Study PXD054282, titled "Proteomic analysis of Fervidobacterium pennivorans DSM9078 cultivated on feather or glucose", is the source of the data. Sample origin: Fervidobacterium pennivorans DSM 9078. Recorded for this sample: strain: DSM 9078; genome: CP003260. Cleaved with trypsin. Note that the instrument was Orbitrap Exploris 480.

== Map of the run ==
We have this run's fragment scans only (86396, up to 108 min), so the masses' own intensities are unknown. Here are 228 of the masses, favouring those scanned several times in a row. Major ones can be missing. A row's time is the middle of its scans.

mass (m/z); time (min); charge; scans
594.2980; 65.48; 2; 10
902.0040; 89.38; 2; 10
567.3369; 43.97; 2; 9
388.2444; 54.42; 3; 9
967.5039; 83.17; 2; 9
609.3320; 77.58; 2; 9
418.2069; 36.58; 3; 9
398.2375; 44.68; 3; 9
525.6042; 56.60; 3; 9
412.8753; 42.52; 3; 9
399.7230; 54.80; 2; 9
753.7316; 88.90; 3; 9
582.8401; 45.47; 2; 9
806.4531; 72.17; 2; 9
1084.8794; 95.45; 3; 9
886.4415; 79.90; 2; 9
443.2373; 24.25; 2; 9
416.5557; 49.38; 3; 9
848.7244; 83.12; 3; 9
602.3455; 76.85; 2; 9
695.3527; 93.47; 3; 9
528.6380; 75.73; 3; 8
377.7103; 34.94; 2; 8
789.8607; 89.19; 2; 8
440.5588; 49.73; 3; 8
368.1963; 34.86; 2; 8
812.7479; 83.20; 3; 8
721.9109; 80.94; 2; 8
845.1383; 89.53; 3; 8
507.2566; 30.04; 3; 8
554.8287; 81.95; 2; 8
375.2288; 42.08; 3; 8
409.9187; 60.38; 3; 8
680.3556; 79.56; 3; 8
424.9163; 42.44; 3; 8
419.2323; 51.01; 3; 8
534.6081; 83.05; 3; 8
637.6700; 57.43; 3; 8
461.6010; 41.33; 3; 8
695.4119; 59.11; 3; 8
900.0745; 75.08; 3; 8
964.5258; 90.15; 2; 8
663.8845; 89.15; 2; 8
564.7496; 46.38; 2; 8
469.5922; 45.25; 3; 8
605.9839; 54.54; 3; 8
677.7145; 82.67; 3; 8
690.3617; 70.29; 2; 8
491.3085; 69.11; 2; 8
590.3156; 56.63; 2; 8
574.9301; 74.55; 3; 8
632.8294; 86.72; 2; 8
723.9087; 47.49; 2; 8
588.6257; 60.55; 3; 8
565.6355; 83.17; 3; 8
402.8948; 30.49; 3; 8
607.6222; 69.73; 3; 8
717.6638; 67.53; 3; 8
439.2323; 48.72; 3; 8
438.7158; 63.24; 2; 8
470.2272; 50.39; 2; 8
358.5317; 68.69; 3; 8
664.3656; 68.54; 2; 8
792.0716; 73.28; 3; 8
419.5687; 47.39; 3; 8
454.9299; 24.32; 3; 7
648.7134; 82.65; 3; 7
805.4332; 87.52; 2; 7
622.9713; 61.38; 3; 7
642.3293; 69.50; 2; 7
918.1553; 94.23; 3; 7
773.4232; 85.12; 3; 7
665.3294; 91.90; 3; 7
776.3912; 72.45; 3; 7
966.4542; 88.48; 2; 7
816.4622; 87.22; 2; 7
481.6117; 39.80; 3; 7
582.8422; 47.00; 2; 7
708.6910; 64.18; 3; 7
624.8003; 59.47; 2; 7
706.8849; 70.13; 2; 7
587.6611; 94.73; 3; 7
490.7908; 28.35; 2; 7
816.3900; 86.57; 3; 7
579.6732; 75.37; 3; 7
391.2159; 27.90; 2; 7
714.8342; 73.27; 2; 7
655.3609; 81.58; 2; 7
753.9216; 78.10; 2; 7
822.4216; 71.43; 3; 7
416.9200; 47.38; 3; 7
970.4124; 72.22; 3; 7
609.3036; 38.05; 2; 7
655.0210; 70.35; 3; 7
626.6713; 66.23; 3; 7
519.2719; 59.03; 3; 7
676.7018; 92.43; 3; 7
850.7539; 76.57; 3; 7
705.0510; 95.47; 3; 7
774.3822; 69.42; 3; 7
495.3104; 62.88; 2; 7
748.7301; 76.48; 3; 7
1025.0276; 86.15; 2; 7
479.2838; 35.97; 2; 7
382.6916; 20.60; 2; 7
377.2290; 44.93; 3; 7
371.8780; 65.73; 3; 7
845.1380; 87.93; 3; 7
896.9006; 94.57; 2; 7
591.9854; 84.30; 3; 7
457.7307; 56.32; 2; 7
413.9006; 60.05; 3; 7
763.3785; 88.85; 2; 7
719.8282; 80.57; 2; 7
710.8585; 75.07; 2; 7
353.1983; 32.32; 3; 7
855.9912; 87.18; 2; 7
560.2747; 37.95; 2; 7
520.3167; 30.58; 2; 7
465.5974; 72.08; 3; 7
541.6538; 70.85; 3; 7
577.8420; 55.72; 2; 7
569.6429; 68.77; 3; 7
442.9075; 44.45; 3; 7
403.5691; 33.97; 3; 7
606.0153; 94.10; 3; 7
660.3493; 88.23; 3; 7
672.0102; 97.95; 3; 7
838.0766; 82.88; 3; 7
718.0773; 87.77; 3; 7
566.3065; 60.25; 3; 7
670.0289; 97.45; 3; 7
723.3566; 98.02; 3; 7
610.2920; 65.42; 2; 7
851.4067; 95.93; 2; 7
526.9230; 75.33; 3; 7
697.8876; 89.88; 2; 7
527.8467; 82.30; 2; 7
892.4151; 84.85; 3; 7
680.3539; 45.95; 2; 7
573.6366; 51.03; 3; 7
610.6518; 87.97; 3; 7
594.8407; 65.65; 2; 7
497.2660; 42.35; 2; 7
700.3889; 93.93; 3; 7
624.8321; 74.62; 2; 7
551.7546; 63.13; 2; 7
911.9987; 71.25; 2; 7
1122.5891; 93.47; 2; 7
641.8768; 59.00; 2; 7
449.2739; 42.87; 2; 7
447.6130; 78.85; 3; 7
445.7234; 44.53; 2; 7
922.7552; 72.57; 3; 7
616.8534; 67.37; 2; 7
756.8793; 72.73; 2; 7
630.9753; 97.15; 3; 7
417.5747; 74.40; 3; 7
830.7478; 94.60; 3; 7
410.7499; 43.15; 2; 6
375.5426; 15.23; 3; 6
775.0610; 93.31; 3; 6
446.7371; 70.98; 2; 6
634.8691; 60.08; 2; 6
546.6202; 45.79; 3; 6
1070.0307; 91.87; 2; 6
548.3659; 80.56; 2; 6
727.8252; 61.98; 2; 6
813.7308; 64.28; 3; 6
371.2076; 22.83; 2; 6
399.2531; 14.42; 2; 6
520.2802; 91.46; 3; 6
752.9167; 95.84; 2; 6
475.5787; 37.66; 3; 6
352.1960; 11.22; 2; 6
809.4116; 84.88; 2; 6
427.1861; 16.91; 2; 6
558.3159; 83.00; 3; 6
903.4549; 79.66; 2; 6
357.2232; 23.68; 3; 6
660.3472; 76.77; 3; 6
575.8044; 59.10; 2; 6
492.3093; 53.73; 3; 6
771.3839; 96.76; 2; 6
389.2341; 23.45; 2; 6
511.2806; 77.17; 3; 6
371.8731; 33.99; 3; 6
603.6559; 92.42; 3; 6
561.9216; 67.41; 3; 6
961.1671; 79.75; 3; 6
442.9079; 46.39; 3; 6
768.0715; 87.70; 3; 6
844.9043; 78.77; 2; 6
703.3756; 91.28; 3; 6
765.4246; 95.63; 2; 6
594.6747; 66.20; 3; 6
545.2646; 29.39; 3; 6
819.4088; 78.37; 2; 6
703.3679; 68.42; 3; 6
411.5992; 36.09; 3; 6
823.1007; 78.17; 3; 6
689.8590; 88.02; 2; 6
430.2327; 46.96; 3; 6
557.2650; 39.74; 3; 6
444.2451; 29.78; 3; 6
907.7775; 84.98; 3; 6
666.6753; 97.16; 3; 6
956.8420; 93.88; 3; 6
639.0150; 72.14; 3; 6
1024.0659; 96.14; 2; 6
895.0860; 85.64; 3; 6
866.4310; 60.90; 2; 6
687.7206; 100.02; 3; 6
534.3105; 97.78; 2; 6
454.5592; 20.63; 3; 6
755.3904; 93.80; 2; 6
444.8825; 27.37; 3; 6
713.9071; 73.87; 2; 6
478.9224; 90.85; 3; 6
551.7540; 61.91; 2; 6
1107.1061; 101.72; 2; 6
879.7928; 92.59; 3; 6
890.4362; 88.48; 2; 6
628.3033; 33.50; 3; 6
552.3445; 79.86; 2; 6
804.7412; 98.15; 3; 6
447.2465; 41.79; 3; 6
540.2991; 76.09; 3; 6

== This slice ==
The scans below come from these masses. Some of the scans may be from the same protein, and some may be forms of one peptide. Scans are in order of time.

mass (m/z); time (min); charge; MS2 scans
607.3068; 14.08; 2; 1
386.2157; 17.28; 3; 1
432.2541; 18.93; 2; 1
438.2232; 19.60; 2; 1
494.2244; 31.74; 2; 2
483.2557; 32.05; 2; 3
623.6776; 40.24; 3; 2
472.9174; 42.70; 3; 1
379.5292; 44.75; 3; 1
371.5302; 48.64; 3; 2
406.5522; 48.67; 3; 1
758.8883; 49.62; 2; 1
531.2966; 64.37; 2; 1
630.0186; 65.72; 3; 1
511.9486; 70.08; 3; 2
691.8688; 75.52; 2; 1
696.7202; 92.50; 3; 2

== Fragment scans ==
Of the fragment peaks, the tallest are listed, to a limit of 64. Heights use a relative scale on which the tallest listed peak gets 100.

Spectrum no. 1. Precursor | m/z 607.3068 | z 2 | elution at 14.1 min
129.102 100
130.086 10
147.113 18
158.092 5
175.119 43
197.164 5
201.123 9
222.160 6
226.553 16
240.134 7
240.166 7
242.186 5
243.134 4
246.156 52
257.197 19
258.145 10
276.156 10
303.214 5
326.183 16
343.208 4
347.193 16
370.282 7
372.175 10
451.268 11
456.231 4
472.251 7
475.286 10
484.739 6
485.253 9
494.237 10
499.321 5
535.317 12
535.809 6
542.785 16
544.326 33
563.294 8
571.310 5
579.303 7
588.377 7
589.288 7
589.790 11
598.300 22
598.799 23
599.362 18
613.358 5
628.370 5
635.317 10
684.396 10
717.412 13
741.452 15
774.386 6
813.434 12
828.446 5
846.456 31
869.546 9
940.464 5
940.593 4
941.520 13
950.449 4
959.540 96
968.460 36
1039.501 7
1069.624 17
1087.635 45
Ion assignments: y2 at 246.156, y1 at 175.119, b8 at 968.460, precursor-NH3^2+ at 598.799, precursor-H2O^2+ at 598.300, y9^2+ at 542.785, y5 at 635.317, a3 at 258.145, a2 at 201.123, b9 at 1039.501, b5 at 579.303, y4 at 472.251, y6-NH3 at 774.386, b8^2+ at 484.739, a8 at 940.464, y1-NH3 at 158.092, y7-NH3^2+ at 456.231, b8-H2O at 950.449
Candidate peptides: {"EVGHRYPEAR": "98%"}
From: 8-oxoguanine DNA glycosylase/AP lyase (ogg, H9UC76)

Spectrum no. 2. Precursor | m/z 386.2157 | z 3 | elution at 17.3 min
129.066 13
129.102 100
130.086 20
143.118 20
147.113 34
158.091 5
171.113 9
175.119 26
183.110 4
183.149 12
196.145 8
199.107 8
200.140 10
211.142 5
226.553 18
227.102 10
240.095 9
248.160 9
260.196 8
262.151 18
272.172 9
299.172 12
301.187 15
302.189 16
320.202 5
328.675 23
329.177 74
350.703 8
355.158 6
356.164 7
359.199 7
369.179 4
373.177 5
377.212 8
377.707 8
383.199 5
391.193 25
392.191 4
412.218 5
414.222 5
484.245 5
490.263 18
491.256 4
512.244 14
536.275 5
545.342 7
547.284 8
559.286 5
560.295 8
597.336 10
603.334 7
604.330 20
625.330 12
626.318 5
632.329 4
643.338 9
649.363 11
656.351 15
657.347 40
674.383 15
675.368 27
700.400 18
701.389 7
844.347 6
Ion assignments: y1 at 175.119, y3 at 391.193, y4 at 490.263, y2 at 262.151, y6 at 700.400, b6-H2O at 649.363, b2-H2O at 240.095, y6^2+ at 350.703, y1-NH3 at 158.091
Candidate peptides: {"EQAKPLVESR": "99%"}
From: 8-oxoguanine DNA glycosylase/AP lyase (ogg, H9UC76)

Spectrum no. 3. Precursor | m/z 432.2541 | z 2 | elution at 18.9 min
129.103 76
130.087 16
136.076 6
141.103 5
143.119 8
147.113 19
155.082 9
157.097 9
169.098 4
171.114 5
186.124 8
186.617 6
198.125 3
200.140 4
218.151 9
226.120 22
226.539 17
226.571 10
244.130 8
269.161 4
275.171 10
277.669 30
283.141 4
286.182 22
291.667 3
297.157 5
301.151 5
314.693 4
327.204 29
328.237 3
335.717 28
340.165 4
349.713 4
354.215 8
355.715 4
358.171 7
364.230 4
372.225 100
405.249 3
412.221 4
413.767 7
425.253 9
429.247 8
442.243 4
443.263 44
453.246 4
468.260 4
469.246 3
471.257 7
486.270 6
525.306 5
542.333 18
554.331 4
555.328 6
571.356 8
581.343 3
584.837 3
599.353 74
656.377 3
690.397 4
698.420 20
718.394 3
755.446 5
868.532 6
Ion assignments: nothing assigned
Candidate peptides: none found

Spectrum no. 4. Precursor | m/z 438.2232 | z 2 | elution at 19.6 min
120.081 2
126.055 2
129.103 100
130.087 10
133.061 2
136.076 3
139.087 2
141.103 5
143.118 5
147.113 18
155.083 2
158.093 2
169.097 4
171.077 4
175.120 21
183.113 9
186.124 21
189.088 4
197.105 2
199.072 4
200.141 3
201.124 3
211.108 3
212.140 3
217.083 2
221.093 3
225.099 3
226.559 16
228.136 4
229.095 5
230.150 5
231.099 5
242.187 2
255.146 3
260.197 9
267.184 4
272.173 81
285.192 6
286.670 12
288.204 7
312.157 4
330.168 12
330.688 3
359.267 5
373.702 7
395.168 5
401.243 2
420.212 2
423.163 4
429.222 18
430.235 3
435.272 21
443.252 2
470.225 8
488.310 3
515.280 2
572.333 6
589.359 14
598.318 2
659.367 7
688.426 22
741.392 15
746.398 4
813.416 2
Ion assignments: y1 at 175.120, y3 at 435.272, precursor-H2O^2+ at 429.222, y4^2+ at 286.670, y2 at 288.204, y6^2+ at 373.702, y5 at 659.367, y4 at 572.333, b2-H2O at 199.072, b4-H2O at 423.163, a2 at 189.088, y6 at 746.398, b4^2+ at 221.093, b2 at 217.083, y1-NH3 at 158.093, immonium F at 120.081
Candidate peptides: {"ESSHFLR": "99%"}
From: 8-oxoguanine DNA glycosylase/AP lyase (ogg, H9UC76)
Another precursor seems to contribute: GKVTEVLK/2 at m/z 437.28, with y1 at 147.113, b2 at 186.124, y2 at 260.197, b3 at 285.192, y3 at 359.267, y4 at 488.310, y5 at 589.359, y6 at 688.426

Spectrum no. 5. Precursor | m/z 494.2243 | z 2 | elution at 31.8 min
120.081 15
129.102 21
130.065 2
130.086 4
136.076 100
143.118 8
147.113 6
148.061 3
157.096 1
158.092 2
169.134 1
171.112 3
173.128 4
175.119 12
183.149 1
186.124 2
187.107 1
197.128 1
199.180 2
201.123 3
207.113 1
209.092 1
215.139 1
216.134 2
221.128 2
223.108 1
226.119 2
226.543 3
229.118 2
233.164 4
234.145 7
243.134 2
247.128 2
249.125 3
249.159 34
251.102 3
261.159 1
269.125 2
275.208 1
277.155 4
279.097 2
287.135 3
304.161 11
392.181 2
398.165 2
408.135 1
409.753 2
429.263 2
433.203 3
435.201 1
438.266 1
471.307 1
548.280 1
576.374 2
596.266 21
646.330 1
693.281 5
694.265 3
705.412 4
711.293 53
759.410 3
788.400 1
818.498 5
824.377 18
Ion assignments: immonium Y at 136.076, y5 at 711.293, a2 at 249.159, y4 at 596.266, y6 at 824.377, y1 at 175.119, y2 at 304.161, y5-H2O at 693.281, b2 at 277.155, internal-DY-CO at 251.102, y3 at 433.203, y5-NH3 at 694.265, internal-LD-CO at 201.123, y2-NH3 at 287.135, y1-NH3 at 158.092, b3 at 392.181, internal-DY at 279.097, internal-LD at 229.118
Candidate peptides: {"YLDYEER": "99%"}
From: 8-oxoguanine DNA glycosylase/AP lyase (ogg, H9UC76)

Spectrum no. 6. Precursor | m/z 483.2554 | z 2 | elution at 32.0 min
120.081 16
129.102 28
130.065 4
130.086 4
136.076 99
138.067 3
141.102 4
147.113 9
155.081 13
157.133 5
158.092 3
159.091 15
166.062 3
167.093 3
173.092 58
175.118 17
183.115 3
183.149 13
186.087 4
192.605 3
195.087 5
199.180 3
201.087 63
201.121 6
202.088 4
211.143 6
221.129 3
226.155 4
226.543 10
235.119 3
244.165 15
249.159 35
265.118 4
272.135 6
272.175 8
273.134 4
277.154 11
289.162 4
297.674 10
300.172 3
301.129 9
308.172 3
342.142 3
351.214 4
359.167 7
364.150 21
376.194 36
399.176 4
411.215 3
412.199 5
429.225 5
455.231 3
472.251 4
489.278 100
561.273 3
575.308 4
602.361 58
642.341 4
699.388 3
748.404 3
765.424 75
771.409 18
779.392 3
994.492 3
Ion assignments: y4 at 489.278, immonium Y at 136.076, y6 at 765.424, b2 at 201.087, a2 at 173.092, y5 at 602.361, y3 at 376.194, internal-YI-CO at 249.159, b3 at 364.150, y1 at 175.118, internal-YI at 277.154, y3-NH3 at 359.167, y2-NH3 at 272.135, internal-IS at 201.121, y4-NH3 at 472.251, y2 at 289.162, y6-NH3 at 748.404, y1-NH3 at 158.092, internal-IS-H2O at 183.115
Candidate peptides: {"AEYIISNR": "99%"}
From: 8-oxoguanine DNA glycosylase/AP lyase (ogg, H9UC76)

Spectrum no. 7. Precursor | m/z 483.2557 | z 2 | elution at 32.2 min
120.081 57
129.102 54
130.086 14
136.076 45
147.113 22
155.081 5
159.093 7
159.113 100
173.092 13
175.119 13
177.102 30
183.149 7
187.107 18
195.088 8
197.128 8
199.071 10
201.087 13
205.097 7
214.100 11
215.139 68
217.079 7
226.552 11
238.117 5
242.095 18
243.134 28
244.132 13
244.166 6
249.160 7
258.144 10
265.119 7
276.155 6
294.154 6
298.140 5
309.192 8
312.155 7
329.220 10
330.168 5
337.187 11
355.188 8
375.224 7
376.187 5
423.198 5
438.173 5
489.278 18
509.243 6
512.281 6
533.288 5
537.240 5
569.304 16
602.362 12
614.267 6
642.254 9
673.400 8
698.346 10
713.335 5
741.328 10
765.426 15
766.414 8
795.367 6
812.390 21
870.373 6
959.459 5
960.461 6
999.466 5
Same precursor as scan 6 and at about the same time. The peaks in common include that scan's b2, y1, y4, y5 and y6.
Ion assignments: immonium Y at 136.076, y4 at 489.278, y6 at 765.426, y1 at 175.119, a2 at 173.092, b2 at 201.087, y5 at 602.362
Candidate peptides: {"AEYIISNR": "90%"}
From: 8-oxoguanine DNA glycosylase/AP lyase (ogg, H9UC76)
Another precursor seems to contribute: LESVGFNEGHVEK/3 at m/z 482.24, with y1 at 147.113, b2 at 243.134, y2 at 276.155, b3 at 330.168, y3 at 375.224, y4 at 512.281, y5 at 569.304, y6 at 698.346, y7 at 812.390, y8 at 959.459

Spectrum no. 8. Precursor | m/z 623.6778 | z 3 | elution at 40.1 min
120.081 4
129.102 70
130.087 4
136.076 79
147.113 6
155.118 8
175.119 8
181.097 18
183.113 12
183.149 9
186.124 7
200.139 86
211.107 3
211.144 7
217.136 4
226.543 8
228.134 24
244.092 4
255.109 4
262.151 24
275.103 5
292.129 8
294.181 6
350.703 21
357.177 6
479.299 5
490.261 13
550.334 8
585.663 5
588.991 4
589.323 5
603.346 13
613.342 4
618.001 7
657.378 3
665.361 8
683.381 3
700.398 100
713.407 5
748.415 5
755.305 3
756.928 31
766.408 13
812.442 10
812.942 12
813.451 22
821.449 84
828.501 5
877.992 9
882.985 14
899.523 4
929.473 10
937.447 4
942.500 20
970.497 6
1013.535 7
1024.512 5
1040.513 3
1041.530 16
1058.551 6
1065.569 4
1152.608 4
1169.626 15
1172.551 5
Relative to scan 2, this peptide measures about 712.39 Da heavier. Shared peaks include scan 2's y1, y2, y4, y6 and y6^2+.
Ion assignments: y6 at 700.398, a2 at 200.139, y14^2+ at 821.449, y13^2+ at 756.928, b2 at 228.134, y2 at 262.151, y14-NH3^2+ 13C at 813.451, y6^2+ at 350.703, a8 at 942.500, b9 at 1041.530, b10 at 1169.626, y4 at 490.261, y5 at 603.346, y14-NH3^2+ at 812.942, y14-H2O^2+ at 812.442, y15^2+ at 877.992, internal-PL-CO at 183.149, y1 at 175.119, internal-PL at 211.144, a9 at 1013.535, precursor-NH3^3+ at 618.001, b8 at 970.497, b3 at 357.177, y7 at 828.501, b9-NH3 at 1024.512, y15^3+ at 585.663, y13-NH3^2+ at 748.415, b10-NH3 at 1152.608, y8 at 899.523, b2-NH3 at 211.107
Candidate peptides: {"NLESIREQAKPLVESR": "99%"}
From: 8-oxoguanine DNA glycosylase/AP lyase (ogg, H9UC76)
Another precursor seems to contribute: YQNGTMDQYTDAGKFK/3 at m/z 622.95, with y1 at 147.113, b2 at 292.129, y2 at 294.181, y4 at 479.299, y5 at 550.334, y6 at 665.361, y7 at 766.408, y8 at 929.473, y10 at 1172.551

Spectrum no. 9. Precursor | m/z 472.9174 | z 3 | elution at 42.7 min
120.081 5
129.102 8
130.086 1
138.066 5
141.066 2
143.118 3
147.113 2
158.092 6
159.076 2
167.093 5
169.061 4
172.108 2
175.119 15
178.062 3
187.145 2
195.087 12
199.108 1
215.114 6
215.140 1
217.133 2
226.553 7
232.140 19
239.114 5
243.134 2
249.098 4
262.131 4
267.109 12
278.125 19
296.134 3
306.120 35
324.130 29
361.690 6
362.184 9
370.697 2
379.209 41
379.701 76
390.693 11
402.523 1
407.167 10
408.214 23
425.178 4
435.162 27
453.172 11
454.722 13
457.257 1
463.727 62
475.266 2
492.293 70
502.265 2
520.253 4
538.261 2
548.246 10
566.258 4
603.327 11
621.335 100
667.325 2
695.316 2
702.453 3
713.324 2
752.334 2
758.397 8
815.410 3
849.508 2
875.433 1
Ion assignments: nothing assigned
Candidate peptides: unidentified

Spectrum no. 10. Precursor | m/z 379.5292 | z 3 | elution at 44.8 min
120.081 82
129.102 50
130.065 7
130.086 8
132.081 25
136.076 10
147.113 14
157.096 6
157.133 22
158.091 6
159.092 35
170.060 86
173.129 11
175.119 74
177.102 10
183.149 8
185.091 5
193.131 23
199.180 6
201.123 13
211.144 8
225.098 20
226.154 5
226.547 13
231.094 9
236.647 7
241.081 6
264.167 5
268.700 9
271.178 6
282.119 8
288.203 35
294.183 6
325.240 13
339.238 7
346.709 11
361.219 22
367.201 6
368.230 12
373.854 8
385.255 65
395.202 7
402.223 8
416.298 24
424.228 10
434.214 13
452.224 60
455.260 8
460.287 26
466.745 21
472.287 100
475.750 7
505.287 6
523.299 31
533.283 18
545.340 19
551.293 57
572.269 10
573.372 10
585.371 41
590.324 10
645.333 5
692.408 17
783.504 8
Ion assignments: immonium F at 120.081, y1 at 175.119, immonium W at 159.092, y2 at 288.203, y3 at 416.298, y7-H2O^2+ at 466.745, y4 at 545.340, y5 at 692.408, y5^2+ at 346.709, y6-H2O^2+ at 402.223, precursor-NH3^3+ at 373.854, y7^2+ at 475.750, y1-NH3 at 158.091, y2-NH3 at 271.178, y4-H2O^2+ at 264.167
Candidate peptides: {"WEEFEKLR": "99%"}
From: 8-oxoguanine DNA glycosylase/AP lyase (ogg, H9UC76)
Another precursor seems to contribute: HSGLGVISPLR/3 at m/z 379.22, with b2 at 225.098, b3 at 282.119, y3 at 385.255, b4 at 395.202, b5 at 452.224, y4 at 472.287, b6 at 551.293, y5 at 585.371

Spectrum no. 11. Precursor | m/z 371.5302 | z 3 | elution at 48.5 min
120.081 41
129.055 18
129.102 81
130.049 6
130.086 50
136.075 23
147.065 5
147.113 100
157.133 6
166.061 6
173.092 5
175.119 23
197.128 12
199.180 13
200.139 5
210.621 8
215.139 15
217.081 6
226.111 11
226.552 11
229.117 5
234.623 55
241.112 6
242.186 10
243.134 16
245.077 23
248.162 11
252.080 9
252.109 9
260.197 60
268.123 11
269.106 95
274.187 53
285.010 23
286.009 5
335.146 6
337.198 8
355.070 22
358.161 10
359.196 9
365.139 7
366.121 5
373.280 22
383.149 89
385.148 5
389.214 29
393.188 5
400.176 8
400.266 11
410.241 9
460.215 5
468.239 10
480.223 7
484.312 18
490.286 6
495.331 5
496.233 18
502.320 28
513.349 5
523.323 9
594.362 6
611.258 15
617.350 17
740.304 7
Ion assignments: y1 at 147.113, b2 at 269.106, b3 at 383.149, y1-H2O at 129.102, y2 at 260.197, y1-NH3 at 130.086, y4 at 502.320, internal-DE at 245.077, y3 at 373.280, b4 at 496.233, y4-H2O at 484.312, y5 at 617.350, internal-EL at 243.134, internal-EL-CO at 215.139, b5 at 611.258, a4 at 468.239, y2-H2O at 242.186, internal-IDE at 358.161, internal-HN at 252.109, internal-HNID at 480.223, b6 at 740.304, b3-H2O at 365.139, a2 at 241.112, internal-DE-CO at 217.081, b3-NH3 at 366.121, internal-ID at 229.117
Candidate peptides: {"MHNIDELLK": "99%"}
From: 8-oxoguanine DNA glycosylase/AP lyase (ogg, H9UC76)

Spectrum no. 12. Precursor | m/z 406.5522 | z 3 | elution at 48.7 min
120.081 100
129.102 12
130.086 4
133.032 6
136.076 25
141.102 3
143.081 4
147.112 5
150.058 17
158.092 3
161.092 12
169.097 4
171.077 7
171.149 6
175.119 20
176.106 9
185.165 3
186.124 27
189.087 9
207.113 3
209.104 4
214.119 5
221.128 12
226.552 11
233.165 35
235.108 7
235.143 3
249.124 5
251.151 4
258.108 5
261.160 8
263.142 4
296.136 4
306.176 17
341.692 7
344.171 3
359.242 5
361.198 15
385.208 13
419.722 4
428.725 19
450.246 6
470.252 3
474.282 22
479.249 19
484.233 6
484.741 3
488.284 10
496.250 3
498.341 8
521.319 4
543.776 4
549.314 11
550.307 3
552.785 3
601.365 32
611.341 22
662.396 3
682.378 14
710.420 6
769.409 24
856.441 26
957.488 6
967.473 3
Ion assignments: immonium F at 120.081, a2 at 233.165, y7 at 856.441, y6 at 769.409, y3 at 474.282, y4 at 611.341, y1 at 175.119, y7^2+ at 428.725, y8^2+ at 479.249, y4^2+ at 306.176, y2 at 361.198, y5 at 682.378, y6^2+ at 385.208, internal-FT-CO at 221.128, internal-TS-CO at 161.092, internal-TS at 189.087, b2 at 261.160, y5^2+ at 341.692, internal-TS-H2O at 171.077, y8 at 957.488, internal-FT at 249.124, internal-AH at 209.104, y9-H2O^2+ at 543.776, internal-HI at 251.151, y7-H2O^2+ at 419.722, internal-SAH at 296.136, y1-NH3 at 158.092, y9^2+ at 552.785, y2-NH3 at 344.171
Candidate peptides: {"LFTSSAHIWR": "99%"}
From: ABC-type spermidine/putrescine transport system, permease component II (Ferpe_0171, H9U9X9)

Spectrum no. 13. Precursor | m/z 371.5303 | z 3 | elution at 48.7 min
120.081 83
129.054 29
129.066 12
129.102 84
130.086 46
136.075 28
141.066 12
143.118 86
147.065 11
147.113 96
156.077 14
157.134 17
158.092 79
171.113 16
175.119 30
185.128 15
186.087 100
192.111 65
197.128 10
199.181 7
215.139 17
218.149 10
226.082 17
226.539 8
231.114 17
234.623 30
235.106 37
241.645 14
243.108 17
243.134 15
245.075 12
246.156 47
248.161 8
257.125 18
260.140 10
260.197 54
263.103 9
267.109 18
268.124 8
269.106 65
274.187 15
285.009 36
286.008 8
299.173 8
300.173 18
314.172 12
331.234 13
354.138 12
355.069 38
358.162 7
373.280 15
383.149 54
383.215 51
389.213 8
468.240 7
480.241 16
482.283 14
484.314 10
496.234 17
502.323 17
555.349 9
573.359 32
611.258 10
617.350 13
Same precursor as scan 11 and at about the same time. Recurring here: that scan's b3, b4, b5, y1, y2, y3, y4 and y5.
Ion assignments: y1 at 147.113, y1-H2O at 129.102, b2 at 269.106, b3 at 383.149, y2 at 260.197, y1-NH3 at 130.086, y5-H2O^2+ at 300.173, y4 at 502.323, b4 at 496.234, y3 at 373.280, y5 at 617.350, y4-H2O at 484.314, b5 at 611.258, internal-IDE at 358.162, a4 at 468.240
Candidate peptides: {"MHNIDELLK": "99%"}
From: 8-oxoguanine DNA glycosylase/AP lyase (ogg, H9UC76)

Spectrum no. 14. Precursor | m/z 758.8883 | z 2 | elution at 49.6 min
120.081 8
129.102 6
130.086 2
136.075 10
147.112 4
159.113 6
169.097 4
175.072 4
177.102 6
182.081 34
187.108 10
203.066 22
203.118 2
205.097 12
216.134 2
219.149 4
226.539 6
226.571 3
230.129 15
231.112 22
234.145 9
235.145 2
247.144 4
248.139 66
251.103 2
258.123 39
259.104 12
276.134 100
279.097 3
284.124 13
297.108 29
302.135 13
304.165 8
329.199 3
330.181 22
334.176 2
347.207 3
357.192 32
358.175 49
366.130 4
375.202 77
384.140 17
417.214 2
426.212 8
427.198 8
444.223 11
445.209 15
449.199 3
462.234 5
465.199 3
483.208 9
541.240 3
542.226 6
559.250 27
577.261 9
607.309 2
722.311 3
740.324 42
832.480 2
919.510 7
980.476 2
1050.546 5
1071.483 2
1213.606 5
Ion assignments: b2 at 205.097, immonium Y at 136.075, y2 at 234.145, b3 at 304.165, immonium F at 120.081, y8 at 919.510, y1-H2O at 129.102, a2 at 177.102, y10 at 1213.606, y9 at 1050.546, y1 at 147.112, y10^2+ at 607.309, b9 at 1071.483, y1-NH3 at 130.086, y7 at 832.480, y2-H2O at 216.134
Candidate peptides: {"GFVYMSKEELVSK": "90%"}
From: 8-oxoguanine DNA glycosylase/AP lyase (ogg, H9UC76)

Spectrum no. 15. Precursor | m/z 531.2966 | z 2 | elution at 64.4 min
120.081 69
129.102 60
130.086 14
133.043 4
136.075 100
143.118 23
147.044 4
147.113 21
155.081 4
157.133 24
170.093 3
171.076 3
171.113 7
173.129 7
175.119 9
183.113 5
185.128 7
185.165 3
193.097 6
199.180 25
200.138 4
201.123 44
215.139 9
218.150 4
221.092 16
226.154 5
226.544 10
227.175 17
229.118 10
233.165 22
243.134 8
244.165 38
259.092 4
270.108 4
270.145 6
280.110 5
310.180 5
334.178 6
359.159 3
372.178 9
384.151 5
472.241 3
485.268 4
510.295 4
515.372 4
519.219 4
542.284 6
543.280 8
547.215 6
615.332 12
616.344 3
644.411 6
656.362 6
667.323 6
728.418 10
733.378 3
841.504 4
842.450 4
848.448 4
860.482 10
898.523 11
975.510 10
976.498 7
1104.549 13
Ion assignments: immonium Y at 136.075, y1-H2O at 129.102, y2 at 244.165, y1 at 147.113, b2 at 221.092, y1-NH3 at 130.086, y5 at 615.332, y8 at 898.523, y6 at 728.418, internal-IEE at 372.178, a2 at 193.097, b3 at 334.178, y2-H2O at 226.154, y7 at 841.504
Candidate peptides: {"YGLIEEIPK": "99%"}
From: 8-oxoguanine DNA glycosylase/AP lyase (ogg, H9UC76)

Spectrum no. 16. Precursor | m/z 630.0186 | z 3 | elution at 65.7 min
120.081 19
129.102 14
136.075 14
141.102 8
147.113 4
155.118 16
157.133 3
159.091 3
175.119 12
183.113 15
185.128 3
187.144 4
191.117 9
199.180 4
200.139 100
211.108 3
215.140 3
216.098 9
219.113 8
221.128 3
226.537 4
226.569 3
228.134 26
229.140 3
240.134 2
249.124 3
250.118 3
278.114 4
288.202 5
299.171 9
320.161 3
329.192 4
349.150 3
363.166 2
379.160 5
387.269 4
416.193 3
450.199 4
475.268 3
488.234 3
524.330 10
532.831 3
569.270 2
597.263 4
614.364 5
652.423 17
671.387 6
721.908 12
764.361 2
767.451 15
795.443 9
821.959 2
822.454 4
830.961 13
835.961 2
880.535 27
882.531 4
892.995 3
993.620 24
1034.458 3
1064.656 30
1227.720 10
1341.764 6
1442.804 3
Ion assignments: a2 at 200.139, y9 at 1064.656, y7 at 880.535, b2 at 228.134, y8 at 993.620, immonium F at 120.081, y5 at 652.423, y6 at 767.451, immonium Y at 136.075, y14^2+ at 830.961, y1 at 175.119, y12^2+ at 721.908, y10 at 1227.720, y4 at 524.330, y13^2+ at 795.443, internal-TN at 216.098, b3 at 299.171, internal-AF-CO at 191.117, internal-AF at 219.113, y11 at 1341.764, y11^2+ at 671.387, y10^2+ at 614.364, internal-TNY at 379.160, y2 at 288.202, internal-TNYA at 450.199, y3 at 387.269, y14-NH3^2+ at 822.454, internal-NY at 278.114, y12 at 1442.804, internal-FT-CO at 221.128, internal-AFT at 320.161, y9^2+ at 532.831, internal-IA-CO at 157.133, internal-NYA at 349.150, internal-FT at 249.124, internal-NY-CO at 250.118, internal-IA at 185.128, b2-NH3 at 211.108, y14-H2O^2+ at 821.959, internal-FTN at 363.166
Candidate peptides: {"NIAFTNYAILDKHVLR": "99%"}
From: 8-oxoguanine DNA glycosylase/AP lyase (ogg, H9UC76)

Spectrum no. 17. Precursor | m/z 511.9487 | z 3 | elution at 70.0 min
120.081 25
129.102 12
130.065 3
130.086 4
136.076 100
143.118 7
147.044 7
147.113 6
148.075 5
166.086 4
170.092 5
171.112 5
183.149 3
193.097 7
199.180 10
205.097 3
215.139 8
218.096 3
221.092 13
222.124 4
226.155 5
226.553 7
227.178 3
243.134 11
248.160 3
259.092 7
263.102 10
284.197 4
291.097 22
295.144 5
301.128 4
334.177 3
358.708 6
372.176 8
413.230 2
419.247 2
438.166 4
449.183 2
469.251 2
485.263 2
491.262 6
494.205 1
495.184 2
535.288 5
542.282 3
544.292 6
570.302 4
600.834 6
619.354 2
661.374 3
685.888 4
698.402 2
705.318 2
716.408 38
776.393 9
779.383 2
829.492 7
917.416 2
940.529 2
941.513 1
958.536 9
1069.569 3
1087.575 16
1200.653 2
Compared with scan 15, the neutral mass is about 472.25 Da heavier. The peaks in common include scan 15's b2, b3 and y1. Moved by the same mass: scan 15's y2 to 716.408 (y6 here), y5 to 1087.575 (y9 here), y6 to 1200.653 (y10 here).
Ion assignments: immonium Y at 136.076, y6 at 716.408, y9 at 1087.575, b2 at 221.092, y1-H2O at 129.102, internal-IE at 243.134, y8 at 958.536, internal-IEE at 372.176, internal-IE-CO at 215.139, y7 at 829.492, internal-GL-CO at 143.118, internal-EE at 259.092, a2 at 193.097, y1 at 147.113, y10^2+ at 600.834, y9^2+ at 544.292, y6^2+ at 358.708, y4 at 491.262, y9-H2O^2+ at 535.288, internal-GL at 171.112, internal-PK at 226.155, y12^2+ at 685.888, internal-PKGWT at 570.302, internal-GLI at 284.197, y1-NH3 at 130.086, y2 at 248.160, b3 at 334.177, y9-H2O at 1069.569, y5 at 619.354, y10 at 1200.653, y6-H2O at 698.402, internal-LIEE at 485.263, y8-H2O at 940.529, y8-NH3 at 941.513
Candidate peptides: {"YGLIEEIPKGWTK": "99%"}
From: 8-oxoguanine DNA glycosylase/AP lyase (ogg, H9UC76)

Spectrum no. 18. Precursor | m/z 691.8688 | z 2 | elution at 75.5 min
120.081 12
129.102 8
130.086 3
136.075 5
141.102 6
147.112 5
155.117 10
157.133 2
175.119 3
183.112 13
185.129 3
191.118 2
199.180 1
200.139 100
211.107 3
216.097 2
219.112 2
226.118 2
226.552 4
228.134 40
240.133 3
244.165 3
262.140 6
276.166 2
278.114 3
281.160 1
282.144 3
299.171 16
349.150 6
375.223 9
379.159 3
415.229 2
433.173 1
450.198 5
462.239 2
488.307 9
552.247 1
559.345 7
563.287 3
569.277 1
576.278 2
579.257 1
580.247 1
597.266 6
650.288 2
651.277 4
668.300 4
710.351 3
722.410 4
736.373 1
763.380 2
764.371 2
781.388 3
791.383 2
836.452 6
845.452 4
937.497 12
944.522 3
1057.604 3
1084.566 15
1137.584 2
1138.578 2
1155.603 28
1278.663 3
Compared with scan 16, the neutral mass is about 505.31 Da lighter. Recurring here: that scan's b2 and b3. Moved by the same mass: scan 16's y5 to 147.112 (y1 here), y6 to 262.140 (y2 here), y7 to 375.223 (y3 here), y8 to 488.307 (y4 here), y9 to 559.345 (y5 here).
Ion assignments: a2 at 200.139, b2 at 228.134, y10 at 1155.603, b3 at 299.171, y9 at 1084.566, immonium F at 120.081, y8 at 937.497, y4 at 488.307, y3 at 375.223, y1-H2O at 129.102, y5 at 559.345, y2 at 262.140, y7 at 836.452, internal-NYA at 349.150, y1 at 147.112, internal-TNYA at 450.198, immonium Y at 136.075, y6 at 722.410, b3-NH3 at 282.144, internal-TNY at 379.159, b2-NH3 at 211.107, y1-NH3 at 130.086, internal-IA at 185.129, internal-NY at 278.114, internal-TN at 216.097, internal-AF-CO at 191.118, y10-NH3 at 1138.578, internal-AF at 219.112, y10-H2O at 1137.584, internal-IA-CO at 157.133, b3-H2O at 281.160
Candidate peptides: {"NIAFTNYAILDK": "99%"}
From: 8-oxoguanine DNA glycosylase/AP lyase (ogg, H9UC76)

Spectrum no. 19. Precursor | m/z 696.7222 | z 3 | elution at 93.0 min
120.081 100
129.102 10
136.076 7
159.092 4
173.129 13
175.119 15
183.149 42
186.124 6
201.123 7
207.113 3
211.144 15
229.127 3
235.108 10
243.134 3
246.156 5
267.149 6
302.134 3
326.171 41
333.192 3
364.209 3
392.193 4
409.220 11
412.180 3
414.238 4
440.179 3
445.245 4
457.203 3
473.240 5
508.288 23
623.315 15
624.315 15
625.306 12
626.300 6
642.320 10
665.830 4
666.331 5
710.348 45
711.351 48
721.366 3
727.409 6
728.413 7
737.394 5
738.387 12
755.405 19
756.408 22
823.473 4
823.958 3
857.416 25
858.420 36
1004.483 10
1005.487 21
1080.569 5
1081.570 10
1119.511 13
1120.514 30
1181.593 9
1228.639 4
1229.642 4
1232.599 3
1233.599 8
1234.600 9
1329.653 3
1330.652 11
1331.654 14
Ion assignments: a2 at 173.129, y1-H2O at 129.102, b2 at 201.123, immonium Y at 136.076, immonium W at 159.092, y15^2+ at 823.473, b14-NH3^2+ at 721.366, y2 at 333.192
Candidate peptides: {"SIIEAAYDLGATRPIALWK": "60%"}
From: ABC-type spermidine/putrescine transport system, permease component II (Ferpe_0171, H9U9X9), if the peptide is right

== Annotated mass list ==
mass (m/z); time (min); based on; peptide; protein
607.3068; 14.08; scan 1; EVGHRYPEAR; ogg
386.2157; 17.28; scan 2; EQAKPLVESR; ogg
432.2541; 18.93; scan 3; unknown; -
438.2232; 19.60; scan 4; ESSHFLR; ogg
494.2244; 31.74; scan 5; YLDYEER; ogg
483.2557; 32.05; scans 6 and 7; AEYIISNR; ogg
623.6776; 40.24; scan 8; NLESIREQAKPLVESR; ogg
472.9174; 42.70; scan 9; unknown; -
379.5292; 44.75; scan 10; WEEFEKLR; ogg
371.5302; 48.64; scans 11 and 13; MHNIDELLK; ogg
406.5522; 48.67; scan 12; LFTSSAHIWR; ABC-type spermidine/putrescine transport system, permease component II (H9U9X9)
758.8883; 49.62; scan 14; GFVYMSKEELVSK; ogg
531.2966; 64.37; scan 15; YGLIEEIPK; ogg
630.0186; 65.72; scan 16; NIAFTNYAILDKHVLR; ogg
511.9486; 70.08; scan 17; YGLIEEIPKGWTK; ogg
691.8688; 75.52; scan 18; NIAFTNYAILDK; ogg
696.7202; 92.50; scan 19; SIIEAAYDLGATRPIALWK (uncertain); ABC-type spermidine/putrescine transport system, permease component II (H9U9X9), if the peptide is right

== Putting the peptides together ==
- Scans 1, 2, 4, 5, 6, 7, 8, 10, 11, 13, 14, 15, 16, 17 and 18: 13 peptides of 8-oxoguanine DNA glycosylase/AP lyase (ogg, H9UC76). These scans cover residues 1-33, 69-81, 84-101, 131-153, 158-170 and 173-179 of its 208 residues.